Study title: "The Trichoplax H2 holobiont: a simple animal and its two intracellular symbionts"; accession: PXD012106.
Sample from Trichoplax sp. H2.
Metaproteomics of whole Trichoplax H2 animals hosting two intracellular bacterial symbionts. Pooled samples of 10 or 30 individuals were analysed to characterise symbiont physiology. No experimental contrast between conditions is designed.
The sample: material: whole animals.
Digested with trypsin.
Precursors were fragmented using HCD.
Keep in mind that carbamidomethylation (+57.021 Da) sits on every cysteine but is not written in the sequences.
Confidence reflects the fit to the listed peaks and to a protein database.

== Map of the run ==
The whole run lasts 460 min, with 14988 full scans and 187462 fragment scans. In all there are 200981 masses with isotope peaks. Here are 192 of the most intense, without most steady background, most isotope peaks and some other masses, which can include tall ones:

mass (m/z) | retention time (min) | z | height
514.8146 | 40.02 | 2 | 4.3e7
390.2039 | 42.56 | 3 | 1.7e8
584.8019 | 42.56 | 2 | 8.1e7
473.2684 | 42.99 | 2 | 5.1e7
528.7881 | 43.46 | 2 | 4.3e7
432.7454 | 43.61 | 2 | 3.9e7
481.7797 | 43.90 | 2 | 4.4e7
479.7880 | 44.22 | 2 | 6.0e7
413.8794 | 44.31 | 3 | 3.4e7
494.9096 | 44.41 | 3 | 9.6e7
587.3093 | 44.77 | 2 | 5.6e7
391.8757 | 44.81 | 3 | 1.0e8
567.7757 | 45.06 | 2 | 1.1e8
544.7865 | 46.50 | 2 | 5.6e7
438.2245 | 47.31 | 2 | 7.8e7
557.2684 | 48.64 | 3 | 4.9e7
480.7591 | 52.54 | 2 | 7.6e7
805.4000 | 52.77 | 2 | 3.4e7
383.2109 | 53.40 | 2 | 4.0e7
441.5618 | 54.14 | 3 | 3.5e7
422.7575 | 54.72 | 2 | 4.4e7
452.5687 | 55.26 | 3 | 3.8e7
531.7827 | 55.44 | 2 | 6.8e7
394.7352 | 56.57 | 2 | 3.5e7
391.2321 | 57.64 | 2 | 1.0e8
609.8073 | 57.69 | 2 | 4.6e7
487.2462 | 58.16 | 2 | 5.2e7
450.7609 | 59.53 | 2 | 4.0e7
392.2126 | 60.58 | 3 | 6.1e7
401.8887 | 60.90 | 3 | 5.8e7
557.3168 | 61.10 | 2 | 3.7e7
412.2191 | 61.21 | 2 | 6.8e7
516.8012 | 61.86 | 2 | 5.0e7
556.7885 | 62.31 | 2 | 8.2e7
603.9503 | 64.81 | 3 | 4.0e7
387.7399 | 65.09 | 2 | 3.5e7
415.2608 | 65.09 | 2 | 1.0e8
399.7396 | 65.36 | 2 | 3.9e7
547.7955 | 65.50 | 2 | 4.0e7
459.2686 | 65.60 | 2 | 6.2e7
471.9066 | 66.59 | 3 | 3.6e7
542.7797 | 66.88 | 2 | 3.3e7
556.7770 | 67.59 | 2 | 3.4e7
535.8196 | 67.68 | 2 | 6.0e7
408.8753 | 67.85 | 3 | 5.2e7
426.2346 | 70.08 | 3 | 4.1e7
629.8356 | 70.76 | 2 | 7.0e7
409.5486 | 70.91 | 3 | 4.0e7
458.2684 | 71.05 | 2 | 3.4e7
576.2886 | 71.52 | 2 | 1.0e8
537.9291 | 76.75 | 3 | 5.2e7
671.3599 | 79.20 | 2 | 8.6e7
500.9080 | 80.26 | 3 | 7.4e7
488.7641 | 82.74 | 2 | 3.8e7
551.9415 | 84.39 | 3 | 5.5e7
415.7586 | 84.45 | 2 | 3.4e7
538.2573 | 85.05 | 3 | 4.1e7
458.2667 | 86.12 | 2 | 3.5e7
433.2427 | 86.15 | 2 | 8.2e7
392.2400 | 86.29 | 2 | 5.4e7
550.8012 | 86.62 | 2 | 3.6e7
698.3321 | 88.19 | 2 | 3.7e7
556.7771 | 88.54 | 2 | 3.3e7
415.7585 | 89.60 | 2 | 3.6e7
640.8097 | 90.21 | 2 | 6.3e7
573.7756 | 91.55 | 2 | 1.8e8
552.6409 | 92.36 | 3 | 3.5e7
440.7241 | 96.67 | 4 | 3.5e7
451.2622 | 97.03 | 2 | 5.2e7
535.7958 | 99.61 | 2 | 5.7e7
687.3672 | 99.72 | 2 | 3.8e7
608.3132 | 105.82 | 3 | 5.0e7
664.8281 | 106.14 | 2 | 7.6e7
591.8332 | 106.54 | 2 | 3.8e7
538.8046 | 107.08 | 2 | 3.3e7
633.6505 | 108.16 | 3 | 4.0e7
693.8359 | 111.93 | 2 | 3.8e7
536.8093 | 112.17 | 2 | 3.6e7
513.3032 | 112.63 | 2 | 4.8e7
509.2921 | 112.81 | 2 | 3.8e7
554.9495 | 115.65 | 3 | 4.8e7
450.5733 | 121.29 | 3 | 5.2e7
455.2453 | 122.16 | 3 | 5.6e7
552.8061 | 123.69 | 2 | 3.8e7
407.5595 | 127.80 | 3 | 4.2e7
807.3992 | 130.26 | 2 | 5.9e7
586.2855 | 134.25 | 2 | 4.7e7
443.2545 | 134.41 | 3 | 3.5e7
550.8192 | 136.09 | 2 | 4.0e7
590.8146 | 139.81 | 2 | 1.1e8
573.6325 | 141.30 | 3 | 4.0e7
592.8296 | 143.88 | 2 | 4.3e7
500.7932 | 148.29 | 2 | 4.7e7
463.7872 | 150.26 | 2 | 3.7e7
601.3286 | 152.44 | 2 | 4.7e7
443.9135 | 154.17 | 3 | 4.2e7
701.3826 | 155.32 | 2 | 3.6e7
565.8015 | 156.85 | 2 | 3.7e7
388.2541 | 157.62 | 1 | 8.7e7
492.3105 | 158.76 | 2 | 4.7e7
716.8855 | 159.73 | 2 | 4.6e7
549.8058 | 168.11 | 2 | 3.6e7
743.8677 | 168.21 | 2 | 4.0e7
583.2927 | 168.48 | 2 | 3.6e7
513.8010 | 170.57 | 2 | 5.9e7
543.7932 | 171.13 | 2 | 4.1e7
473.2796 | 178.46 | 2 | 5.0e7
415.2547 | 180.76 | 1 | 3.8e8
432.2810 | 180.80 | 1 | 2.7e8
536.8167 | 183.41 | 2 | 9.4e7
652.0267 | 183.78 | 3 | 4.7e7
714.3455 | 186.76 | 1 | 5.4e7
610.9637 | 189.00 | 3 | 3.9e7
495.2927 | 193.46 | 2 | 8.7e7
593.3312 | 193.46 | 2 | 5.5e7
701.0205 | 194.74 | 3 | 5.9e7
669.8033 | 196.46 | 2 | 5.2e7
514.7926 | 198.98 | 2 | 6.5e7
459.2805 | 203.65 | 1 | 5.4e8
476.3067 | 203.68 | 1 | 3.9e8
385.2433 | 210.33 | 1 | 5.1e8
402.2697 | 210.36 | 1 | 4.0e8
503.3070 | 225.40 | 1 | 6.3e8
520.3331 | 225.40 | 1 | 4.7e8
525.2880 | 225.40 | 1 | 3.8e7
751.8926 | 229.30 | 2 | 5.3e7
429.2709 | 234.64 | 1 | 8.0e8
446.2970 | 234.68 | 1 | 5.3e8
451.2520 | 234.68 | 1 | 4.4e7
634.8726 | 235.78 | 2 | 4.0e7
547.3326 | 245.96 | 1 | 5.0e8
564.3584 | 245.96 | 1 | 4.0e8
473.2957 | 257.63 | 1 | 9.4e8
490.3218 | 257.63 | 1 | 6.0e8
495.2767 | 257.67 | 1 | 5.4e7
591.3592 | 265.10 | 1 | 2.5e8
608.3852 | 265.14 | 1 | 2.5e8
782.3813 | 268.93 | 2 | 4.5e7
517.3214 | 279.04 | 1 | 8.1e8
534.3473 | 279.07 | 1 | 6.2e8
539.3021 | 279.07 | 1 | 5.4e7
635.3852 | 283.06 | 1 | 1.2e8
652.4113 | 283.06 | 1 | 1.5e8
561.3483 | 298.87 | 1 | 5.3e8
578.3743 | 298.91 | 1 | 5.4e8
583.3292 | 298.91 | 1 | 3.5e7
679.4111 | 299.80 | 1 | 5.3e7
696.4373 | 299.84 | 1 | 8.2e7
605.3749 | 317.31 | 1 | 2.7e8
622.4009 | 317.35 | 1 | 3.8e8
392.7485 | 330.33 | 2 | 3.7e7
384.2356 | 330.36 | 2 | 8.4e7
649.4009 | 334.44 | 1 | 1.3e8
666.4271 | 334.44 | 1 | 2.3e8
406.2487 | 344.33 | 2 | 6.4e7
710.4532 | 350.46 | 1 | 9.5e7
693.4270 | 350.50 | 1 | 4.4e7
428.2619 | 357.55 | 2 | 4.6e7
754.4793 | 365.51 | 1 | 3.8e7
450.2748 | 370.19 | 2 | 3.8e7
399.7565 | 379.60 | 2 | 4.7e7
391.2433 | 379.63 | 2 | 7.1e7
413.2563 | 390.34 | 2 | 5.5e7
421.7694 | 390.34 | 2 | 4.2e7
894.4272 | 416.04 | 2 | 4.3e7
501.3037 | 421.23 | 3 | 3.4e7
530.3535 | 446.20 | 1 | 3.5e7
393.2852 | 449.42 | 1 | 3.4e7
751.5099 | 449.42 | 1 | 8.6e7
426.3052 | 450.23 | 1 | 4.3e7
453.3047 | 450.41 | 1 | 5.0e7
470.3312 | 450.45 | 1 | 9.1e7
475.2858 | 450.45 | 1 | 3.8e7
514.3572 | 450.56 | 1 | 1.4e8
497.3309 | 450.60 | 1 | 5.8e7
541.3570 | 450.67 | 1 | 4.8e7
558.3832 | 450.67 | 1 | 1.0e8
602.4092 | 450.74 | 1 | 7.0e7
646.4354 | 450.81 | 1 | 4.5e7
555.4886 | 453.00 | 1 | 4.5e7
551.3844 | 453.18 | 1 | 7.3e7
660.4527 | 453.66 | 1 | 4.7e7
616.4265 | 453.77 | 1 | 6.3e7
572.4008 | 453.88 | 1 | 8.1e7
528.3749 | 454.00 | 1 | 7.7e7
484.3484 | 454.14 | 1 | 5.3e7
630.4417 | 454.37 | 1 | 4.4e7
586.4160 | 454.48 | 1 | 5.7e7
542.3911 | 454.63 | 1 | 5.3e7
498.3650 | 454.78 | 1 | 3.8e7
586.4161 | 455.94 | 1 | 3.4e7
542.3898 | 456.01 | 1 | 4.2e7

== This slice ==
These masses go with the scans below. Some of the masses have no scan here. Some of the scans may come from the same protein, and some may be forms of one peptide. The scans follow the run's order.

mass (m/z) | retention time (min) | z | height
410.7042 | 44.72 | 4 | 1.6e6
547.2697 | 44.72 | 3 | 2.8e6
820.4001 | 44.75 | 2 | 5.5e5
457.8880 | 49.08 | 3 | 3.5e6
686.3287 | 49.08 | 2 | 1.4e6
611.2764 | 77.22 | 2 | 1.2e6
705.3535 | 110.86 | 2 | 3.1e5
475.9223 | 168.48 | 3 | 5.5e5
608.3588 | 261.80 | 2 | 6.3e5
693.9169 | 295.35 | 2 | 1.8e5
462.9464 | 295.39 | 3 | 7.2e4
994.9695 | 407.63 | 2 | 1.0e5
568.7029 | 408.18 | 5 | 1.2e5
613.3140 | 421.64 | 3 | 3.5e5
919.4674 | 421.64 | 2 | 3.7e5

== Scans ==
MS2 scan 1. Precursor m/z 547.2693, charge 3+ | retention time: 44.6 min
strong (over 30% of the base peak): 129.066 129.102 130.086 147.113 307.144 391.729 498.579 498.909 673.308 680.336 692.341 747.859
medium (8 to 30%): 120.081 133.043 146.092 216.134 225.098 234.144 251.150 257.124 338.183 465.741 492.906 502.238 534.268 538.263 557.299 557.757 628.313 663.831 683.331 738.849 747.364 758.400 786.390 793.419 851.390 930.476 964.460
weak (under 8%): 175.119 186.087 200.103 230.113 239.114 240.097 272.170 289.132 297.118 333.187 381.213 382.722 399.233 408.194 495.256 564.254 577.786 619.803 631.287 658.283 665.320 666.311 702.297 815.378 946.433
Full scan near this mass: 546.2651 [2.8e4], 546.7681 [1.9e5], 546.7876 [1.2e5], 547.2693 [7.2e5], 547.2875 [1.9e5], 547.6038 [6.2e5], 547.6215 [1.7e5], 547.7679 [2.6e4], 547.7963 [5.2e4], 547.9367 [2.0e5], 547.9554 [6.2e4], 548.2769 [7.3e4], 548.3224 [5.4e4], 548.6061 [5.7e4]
Candidate: GAQGATSHHLGQNFSK (0.99)
Annotated peaks:
mz,ion
120.081,immonium F
129.066,b2
129.102,y1-H2O
130.086,y1-NH3
147.113,y1
186.087,QG internal
200.103,AQ internal
216.134,y2-H2O
225.098,SH internal
230.113,GAT internal
234.144,y2
239.114,b3-H2O
240.097,b3-NH3
251.150,HL internal
257.124,b3
297.118,b4-NH3
381.213,y3
465.741,y8++
495.256,y4
534.268,y9++
577.786,y10++
619.803,y11-NH3++
628.313,y11++
663.831,y12++
680.336,y6
683.331,y13-H2O++
692.341,y13++
747.364,y14-H2O++
747.859,y14-NH3++
793.419,y7
930.476,y8

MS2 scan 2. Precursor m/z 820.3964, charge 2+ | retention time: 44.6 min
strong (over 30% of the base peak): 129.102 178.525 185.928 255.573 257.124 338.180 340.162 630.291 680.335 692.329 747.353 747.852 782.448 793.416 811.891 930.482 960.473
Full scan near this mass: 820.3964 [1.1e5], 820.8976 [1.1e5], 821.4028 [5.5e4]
Same neutral mass as scan 1, at another charge and at about the same time. Recurring here: that scan's b3, y6, y7, y8 and y13++.
Candidate: GAQGATSHHLGQNFSK (0.90)
Annotated peaks:
mz,ion
129.102,y1-H2O
257.124,b3
630.291,b13++
680.335,y6
692.329,y13++
747.353,b15++
747.852,y14-NH3++
793.416,y7
811.891,precursor-NH3++
930.482,y8
960.473,b10

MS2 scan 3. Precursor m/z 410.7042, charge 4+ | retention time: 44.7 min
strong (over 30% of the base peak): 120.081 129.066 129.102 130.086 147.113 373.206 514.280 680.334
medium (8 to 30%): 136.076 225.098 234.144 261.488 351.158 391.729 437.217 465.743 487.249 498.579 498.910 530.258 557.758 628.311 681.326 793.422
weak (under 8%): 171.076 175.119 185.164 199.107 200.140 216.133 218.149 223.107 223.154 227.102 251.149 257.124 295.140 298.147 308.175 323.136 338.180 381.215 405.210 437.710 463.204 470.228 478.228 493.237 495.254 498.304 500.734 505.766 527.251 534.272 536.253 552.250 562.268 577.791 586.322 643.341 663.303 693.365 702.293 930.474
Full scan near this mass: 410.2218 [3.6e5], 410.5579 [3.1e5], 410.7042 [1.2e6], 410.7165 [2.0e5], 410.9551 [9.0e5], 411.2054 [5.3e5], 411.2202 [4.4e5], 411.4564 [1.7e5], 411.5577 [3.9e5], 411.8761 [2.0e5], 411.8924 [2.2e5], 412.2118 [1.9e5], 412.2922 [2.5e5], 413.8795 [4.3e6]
The same neutral mass as scan 1, in a different charge state and at about the same time. Shared peaks include scan 1's y4, y6, y7, y8, y8++, y9++, y10++ and y11++.
Candidate: GAQGATSHHLGQNFSK (0.99)
Annotated peaks:
mz,ion
120.081,immonium F
129.066,b2
129.102,y1-H2O
130.086,y1-NH3
147.113,y1
216.133,y2-H2O
223.154,HL-CO internal
225.098,SH internal
234.144,y2
251.149,HL internal
257.124,b3
381.215,y3
463.204,TSHH internal
465.743,y8++
478.228,y4-NH3
495.254,y4
500.734,b11-NH3++
534.272,y9++
577.791,y10++
628.311,y11++
663.303,y6-NH3
680.334,y6
793.422,y7
930.474,y8

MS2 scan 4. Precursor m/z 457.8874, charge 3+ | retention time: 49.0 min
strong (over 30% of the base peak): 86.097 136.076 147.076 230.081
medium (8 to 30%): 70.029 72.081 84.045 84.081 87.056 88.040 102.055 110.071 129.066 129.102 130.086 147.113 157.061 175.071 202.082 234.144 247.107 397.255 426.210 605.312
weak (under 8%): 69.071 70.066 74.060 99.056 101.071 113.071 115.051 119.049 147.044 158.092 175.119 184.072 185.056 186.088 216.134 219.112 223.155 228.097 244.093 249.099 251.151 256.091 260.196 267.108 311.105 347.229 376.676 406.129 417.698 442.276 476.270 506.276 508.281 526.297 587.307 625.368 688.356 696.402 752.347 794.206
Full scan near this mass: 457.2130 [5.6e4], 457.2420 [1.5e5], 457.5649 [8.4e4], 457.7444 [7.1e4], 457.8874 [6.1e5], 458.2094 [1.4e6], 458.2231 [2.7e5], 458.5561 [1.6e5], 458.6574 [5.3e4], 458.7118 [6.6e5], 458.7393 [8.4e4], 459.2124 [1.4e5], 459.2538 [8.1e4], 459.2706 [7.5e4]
Candidate: SSSNADNAVEHIK (0.99)
Annotated peaks:
mz,ion
72.081,immonium V
74.060,y1++
84.045,immonium E-H2O
84.081,immonium K-NH3
86.097,immonium L/I
87.056,immonium N
88.040,immonium D
102.055,immonium E
110.071,immonium H
129.102,y1-H2O
130.086,y1-NH3
147.076,a2
147.113,y1
157.061,b2-H2O
175.071,b2
244.093,b3-H2O
260.196,y2
397.255,y3
526.297,y4
625.368,y5
696.402,y6
Further peaks fit a co-eluting peptide: YM(ox)EEISK (2+, m/z 458.21): y2 234.144, b2 311.105, y3 347.229, y4 476.270, y5 605.312, y6 752.347

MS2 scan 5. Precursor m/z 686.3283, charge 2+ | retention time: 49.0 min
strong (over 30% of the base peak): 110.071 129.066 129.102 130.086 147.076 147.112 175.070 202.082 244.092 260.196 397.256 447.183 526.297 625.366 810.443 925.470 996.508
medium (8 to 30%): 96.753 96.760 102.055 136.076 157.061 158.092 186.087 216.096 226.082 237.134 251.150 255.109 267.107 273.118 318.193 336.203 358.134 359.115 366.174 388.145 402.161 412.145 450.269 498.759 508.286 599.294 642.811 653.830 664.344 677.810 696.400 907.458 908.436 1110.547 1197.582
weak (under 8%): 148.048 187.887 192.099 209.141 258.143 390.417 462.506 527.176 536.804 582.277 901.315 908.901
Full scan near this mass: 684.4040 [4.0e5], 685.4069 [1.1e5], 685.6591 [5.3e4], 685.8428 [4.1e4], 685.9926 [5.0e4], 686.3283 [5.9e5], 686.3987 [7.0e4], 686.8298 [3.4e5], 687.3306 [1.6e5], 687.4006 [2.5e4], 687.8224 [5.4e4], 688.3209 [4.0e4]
The same neutral mass as scan 4, in a different charge state and at about the same time. The peaks in common include scan 4's b2, y1, y2, y3, y4, y5 and y6.
Candidate: SSSNADNAVEHIK (0.99)
Annotated peaks:
mz,ion
102.055,immonium E
110.071,immonium H
129.102,y1-H2O
130.086,y1-NH3
147.076,a2
147.112,y1
157.061,b2-H2O
158.092,NA-CO internal
175.070,b2
186.087,NA internal
202.082,SN internal
244.092,b3-H2O
251.150,HI internal
255.109,SNA-H2O internal
260.196,y2
267.107,EH internal
273.118,SNA internal
358.134,b4-H2O
359.115,b4-NH3
366.174,VEH internal
388.145,SNAD internal
397.256,y3
447.183,b5
498.759,y9++
508.286,y4-H2O
526.297,y4
599.294,y11++
625.366,y5
642.811,y12++
677.810,precursor-NH3++
696.400,y6
810.443,y7
907.458,y8-H2O
908.436,y8-NH3
925.470,y8
996.508,y9
1110.547,y10
1197.582,y11

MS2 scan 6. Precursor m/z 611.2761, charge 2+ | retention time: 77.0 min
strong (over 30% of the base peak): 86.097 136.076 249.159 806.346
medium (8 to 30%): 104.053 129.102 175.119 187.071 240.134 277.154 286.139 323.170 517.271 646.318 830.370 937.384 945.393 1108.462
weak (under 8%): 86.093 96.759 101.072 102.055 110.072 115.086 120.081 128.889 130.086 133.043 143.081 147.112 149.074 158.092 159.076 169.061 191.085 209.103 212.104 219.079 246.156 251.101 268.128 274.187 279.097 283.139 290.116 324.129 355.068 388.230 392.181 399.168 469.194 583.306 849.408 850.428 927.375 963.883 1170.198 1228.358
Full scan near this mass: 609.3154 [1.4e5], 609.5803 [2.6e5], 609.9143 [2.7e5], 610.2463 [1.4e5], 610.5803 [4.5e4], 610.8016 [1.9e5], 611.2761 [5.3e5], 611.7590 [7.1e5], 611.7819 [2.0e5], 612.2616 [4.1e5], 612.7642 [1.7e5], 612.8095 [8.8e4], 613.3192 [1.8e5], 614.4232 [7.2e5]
Candidate: IYDSCSSYVK (0.99)
Annotated peaks:
mz,ion
86.097,immonium L/I
129.102,y1-H2O
130.086,y1-NH3
133.043,immonium C(cam)
136.076,immonium Y
147.112,y1
249.159,a2
251.101,SY internal
277.154,b2
279.097,YD internal
392.181,b3
583.306,y5
830.370,y7
945.393,y8
1108.462,y9
Further peaks fit a co-eluting peptide: EGVMCEENVR (2+, m/z 611.76): y1 175.119, b2 187.071, y2 274.187, b3 286.139, y3 388.230, y4 517.271, y5 646.318, y6 806.346, y7 937.384

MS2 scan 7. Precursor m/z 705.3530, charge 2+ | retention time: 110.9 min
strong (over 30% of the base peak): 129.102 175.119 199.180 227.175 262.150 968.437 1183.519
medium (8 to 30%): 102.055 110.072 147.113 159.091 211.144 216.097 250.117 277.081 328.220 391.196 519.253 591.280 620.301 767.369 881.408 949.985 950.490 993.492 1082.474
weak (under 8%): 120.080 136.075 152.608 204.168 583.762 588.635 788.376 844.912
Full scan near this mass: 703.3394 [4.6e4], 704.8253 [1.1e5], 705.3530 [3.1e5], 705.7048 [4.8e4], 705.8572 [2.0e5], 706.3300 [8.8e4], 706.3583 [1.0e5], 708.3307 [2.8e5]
Candidate: unknown

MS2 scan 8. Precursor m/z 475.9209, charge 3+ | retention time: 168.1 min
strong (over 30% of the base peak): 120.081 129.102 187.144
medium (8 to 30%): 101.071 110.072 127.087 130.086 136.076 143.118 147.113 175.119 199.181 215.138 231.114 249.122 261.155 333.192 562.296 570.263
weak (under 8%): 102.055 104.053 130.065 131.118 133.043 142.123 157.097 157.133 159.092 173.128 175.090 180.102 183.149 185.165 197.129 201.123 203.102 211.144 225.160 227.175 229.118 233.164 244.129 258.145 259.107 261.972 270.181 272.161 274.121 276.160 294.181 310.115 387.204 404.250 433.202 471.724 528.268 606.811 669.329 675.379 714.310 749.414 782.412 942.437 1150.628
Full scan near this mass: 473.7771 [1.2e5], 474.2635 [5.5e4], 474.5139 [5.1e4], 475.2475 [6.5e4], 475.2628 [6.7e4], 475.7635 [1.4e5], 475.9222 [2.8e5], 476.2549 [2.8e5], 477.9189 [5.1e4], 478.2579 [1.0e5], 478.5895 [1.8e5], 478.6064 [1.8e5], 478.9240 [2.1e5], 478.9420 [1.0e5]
Candidate: TLGVLCLVHGDNK (0.99)
Annotated peaks:
mz,ion
110.072,immonium H
129.102,y1-H2O
130.086,y1-NH3
133.043,immonium C(cam)
147.113,y1
187.144,a2
197.129,b2-H2O
215.138,b2
244.129,y2-NH3
261.155,y2
270.181,LGV internal
272.161,b3
310.115,HGD internal
387.204,LCL internal
433.202,y4
471.724,y8++
528.268,y9++
570.263,y5
669.329,y6
782.412,y7
942.437,y8

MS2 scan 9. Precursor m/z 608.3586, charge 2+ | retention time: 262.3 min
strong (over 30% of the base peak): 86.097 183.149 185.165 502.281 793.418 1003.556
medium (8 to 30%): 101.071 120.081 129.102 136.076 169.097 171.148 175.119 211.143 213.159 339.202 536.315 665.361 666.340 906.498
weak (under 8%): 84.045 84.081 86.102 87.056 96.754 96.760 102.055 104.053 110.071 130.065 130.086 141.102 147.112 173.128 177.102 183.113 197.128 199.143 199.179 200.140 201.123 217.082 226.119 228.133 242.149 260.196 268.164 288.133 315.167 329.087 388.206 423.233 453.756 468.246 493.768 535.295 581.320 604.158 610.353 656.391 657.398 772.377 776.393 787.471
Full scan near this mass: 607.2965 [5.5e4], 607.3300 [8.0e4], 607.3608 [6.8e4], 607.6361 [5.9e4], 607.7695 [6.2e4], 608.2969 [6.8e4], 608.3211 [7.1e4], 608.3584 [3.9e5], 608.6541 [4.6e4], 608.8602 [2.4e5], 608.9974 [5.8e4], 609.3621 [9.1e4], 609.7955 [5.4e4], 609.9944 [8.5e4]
Candidate: IVPIQELFTR (0.99)
Annotated peaks:
mz,ion
84.045,immonium E-H2O
86.097,immonium L/I
101.071,immonium Q
102.055,immonium E
120.081,immonium F
175.119,y1
183.149,PI-CO internal
185.165,a2
197.128,VP internal
211.143,PI internal
213.159,b2
242.149,IQ internal
339.202,PIQ internal
388.206,y6-H2O++
423.233,y3
453.756,y7++
468.246,PIQE internal
493.768,y8-NH3++
502.281,y8++
536.315,y4
665.361,y5
776.393,y6-NH3
793.418,y6
906.498,y7
1003.556,y8

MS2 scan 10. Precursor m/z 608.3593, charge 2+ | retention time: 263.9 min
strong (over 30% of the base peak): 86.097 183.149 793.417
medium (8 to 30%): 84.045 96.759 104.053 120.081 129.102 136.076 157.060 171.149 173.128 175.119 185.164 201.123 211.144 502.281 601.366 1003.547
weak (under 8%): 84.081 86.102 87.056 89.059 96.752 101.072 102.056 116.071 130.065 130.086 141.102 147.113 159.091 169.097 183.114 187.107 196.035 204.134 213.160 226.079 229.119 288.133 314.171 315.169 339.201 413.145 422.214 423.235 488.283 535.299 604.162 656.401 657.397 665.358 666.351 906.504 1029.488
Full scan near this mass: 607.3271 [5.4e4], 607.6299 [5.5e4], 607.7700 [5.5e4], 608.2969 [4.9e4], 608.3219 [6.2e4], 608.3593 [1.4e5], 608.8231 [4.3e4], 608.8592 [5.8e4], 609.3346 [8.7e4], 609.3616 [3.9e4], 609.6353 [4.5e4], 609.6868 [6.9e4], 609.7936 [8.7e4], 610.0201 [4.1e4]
The same precursor as scan 9, but 2 min later. Recurring here: scan 9's b2, y1, y3, y5, y6, y7, y8 and y8++.
Candidate: IVPIQELFTR (0.99)
Annotated peaks:
mz,ion
84.045,immonium E-H2O
86.097,immonium L/I
101.072,immonium Q
102.056,immonium E
120.081,immonium F
175.119,y1
183.149,PI-CO internal
185.164,a2
211.144,PI internal
213.160,b2
339.201,PIQ internal
423.235,y3
502.281,y8++
665.358,y5
793.417,y6
906.504,y7
1003.547,y8

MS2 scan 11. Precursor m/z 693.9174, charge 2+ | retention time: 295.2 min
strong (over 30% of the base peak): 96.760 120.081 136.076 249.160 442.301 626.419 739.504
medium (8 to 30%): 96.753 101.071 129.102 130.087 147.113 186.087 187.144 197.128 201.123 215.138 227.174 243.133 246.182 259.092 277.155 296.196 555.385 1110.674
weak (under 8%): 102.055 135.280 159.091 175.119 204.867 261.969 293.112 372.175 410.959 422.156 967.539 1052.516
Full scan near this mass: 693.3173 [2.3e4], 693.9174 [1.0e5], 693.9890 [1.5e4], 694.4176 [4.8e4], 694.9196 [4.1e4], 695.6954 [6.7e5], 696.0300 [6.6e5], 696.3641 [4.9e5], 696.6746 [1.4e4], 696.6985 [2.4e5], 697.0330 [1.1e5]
Candidate: IYEELLAIPVVK (0.99)
Annotated peaks:
mz,ion
102.055,immonium E
129.102,y1-H2O
130.087,y1-NH3
136.076,immonium Y
147.113,y1
197.128,PV internal
215.138,EL-CO internal
227.174,LL internal
243.133,EL internal
246.182,y2
249.160,a2
259.092,EE internal
277.155,b2
293.112,YE internal
296.196,PVV internal
372.175,EEL internal
422.156,YEE internal
442.301,y4
555.385,y5
626.419,y6
739.504,y7
1110.674,y10

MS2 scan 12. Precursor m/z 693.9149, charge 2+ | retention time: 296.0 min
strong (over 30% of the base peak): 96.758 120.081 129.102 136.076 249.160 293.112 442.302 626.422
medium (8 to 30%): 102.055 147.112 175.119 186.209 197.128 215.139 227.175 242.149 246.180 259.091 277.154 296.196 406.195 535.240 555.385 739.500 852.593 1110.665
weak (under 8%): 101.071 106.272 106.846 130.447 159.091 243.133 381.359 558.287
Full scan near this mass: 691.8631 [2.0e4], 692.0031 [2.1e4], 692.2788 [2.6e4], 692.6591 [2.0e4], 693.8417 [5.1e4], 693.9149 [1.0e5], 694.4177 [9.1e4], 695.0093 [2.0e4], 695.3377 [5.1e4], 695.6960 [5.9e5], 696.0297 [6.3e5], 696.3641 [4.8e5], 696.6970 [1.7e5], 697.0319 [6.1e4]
Same precursor as scan 11. Recurring here: scan 11's b2, y1, y2, y4, y5, y6, y7 and y10.
Candidate: IYEELLAIPVVK (0.99)
Annotated peaks:
mz,ion
102.055,immonium E
129.102,y1-H2O
136.076,immonium Y
147.112,y1
197.128,PV internal
215.139,EL-CO internal
227.175,LL internal
243.133,EL internal
246.180,y2
249.160,a2
259.091,EE internal
277.154,b2
293.112,YE internal
296.196,PVV internal
406.195,b3
442.302,y4
535.240,b4
555.385,y5
626.422,y6
739.500,y7
852.593,y8
1110.665,y10

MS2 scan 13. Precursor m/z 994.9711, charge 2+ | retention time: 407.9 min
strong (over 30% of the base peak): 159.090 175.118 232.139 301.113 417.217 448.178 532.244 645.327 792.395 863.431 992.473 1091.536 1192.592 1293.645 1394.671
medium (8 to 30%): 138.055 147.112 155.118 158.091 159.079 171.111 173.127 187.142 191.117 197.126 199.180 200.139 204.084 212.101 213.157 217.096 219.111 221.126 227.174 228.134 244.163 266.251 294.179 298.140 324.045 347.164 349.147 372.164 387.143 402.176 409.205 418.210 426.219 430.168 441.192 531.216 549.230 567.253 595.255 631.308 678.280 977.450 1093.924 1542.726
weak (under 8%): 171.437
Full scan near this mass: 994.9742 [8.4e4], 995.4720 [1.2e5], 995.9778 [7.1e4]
Candidate: FAGGDFTTTVEAFIDANGR (0.99)
Annotated peaks:
mz,ion
158.091,y1-NH3
175.118,y1
191.117,a2
219.111,b2
232.139,y2
301.113,DAN internal
417.217,y4
430.168,b5-H2O
448.178,b5
532.244,y5
645.327,y6
678.280,b7-H2O
792.395,y7
863.431,y8
992.473,y9
1091.536,y10
1192.592,y11
1293.645,y12
1394.671,y13

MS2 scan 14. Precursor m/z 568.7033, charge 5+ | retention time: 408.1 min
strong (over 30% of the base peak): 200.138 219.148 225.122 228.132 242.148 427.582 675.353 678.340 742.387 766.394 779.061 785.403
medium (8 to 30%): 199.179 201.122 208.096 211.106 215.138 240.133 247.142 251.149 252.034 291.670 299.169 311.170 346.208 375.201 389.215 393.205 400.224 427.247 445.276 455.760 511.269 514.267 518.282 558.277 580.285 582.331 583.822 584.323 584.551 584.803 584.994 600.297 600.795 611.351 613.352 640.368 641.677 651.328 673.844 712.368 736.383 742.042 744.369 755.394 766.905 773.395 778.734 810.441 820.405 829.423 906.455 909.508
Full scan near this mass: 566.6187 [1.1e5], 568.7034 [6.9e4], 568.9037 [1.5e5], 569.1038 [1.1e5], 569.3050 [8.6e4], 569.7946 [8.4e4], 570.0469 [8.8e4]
Candidate: none found

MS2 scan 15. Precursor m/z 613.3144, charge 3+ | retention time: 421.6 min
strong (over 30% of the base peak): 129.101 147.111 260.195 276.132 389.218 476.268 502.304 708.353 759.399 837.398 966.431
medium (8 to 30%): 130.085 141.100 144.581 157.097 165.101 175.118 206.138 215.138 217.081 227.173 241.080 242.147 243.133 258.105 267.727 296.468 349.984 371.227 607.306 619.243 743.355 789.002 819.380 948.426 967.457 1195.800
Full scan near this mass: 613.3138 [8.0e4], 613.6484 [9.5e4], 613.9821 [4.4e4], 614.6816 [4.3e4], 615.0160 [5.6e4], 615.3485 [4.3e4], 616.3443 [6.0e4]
Candidate: FQLLQELEETMSELK (0.99)
Annotated peaks:
mz,ion
129.101,y1-H2O
130.085,y1-NH3
147.111,y1
215.138,EL-CO internal
217.081,SE internal
227.173,LL internal
242.147,QL internal
243.133,EL internal
258.105,QE internal
260.195,y2
276.132,b2
371.227,y3-H2O
389.218,b3
476.268,y4
502.304,b4
607.306,y5
708.353,y6
759.399,b6
819.380,y7-H2O
837.398,y7
948.426,y8-H2O
966.431,y8

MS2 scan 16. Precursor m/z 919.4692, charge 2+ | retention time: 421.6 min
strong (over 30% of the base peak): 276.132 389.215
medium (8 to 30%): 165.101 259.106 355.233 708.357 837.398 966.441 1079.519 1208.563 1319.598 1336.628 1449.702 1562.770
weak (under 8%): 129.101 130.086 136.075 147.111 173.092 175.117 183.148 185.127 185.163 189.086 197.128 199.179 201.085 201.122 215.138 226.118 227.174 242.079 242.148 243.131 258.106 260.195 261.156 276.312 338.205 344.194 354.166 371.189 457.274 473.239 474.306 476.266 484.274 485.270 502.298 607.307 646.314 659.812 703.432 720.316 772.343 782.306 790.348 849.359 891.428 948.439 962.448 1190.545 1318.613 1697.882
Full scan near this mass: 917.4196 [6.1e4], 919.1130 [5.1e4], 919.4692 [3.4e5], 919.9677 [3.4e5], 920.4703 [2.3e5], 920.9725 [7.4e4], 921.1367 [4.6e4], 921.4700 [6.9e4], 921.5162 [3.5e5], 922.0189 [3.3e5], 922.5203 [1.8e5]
Same neutral mass as scan 15, at another charge and at about the same time. Shared peaks include scan 15's b4, y1, y2, y4, y5, y6, y7 and y8.
Candidate: FQLLQELEETMSELK (0.99)
Annotated peaks:
mz,ion
129.101,y1-H2O
130.086,y1-NH3
147.111,y1
199.179,LL-CO internal
215.138,EL-CO internal
227.174,LL internal
242.148,QL internal
243.131,EL internal
258.106,QE internal
259.106,b2-NH3
260.195,y2
276.132,b2
355.233,QLL internal
371.189,LQE internal
389.215,b3
474.306,a4
476.266,y4
484.274,LLQE internal
485.270,b4-NH3
502.298,b4
607.307,y5
659.812,y11-H2O++
708.357,y6
837.398,y7
966.441,y8
1079.519,y9
1190.545,y10-H2O
1208.563,y10
1318.613,y11-H2O
1319.598,y11-NH3
1336.628,y11
1562.770,y13

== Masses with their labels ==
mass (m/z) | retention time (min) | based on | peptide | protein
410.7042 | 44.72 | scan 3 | GAQGATSHHLGQNFSK | Glutamyl-tRNA synthetase (B3RQG2)
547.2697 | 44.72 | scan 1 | GAQGATSHHLGQNFSK | Glutamyl-tRNA synthetase (B3RQG2)
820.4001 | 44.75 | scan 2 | GAQGATSHHLGQNFSK | Glutamyl-tRNA synthetase (B3RQG2)
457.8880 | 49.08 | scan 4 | SSSNADNAVEHIK | Glutamyl-tRNA synthetase (B3RQG2)
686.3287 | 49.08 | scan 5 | SSSNADNAVEHIK | Glutamyl-tRNA synthetase (B3RQG2)
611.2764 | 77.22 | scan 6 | IYDSCSSYVK | Glutamyl-tRNA synthetase (B3RQG2)
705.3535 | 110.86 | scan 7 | unknown | -
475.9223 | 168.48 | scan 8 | TLGVLCLVHGDNK | Glutamyl-tRNA synthetase (B3RQG2)
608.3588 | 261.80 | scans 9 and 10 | IVPIQELFTR | Death domain-containing protein (B3S618)
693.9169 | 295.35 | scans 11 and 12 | IYEELLAIPVVK | Glutamyl-tRNA synthetase (B3RQG2)
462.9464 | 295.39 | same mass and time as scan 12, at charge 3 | IYEELLAIPVVK | Glutamyl-tRNA synthetase (B3RQG2)
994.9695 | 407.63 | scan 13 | FAGGDFTTTVEAFIDANGR | Glutamyl-tRNA synthetase (B3RQG2)
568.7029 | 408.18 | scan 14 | unknown | -
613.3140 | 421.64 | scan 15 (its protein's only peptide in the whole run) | FQLLQELEETMSELK | Uncharacterized protein (B3RZB0) (rests on one peptide)
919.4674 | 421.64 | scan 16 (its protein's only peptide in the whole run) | FQLLQELEETMSELK | Uncharacterized protein (B3RZB0) (rests on one peptide)

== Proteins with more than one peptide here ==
- Scans 1, 2, 3, 4, 5, 6, 8, 11, 12 and 13: 6 peptides of Glutamyl-tRNA synthetase (TRIADDRAFT_54976, B3RQG2, Trichoplax adhaerens). These scans cover residues 1023-1034, 1043-1077, 1105-1117, 1149-1158 and 1216-1228 of its 1241 residues.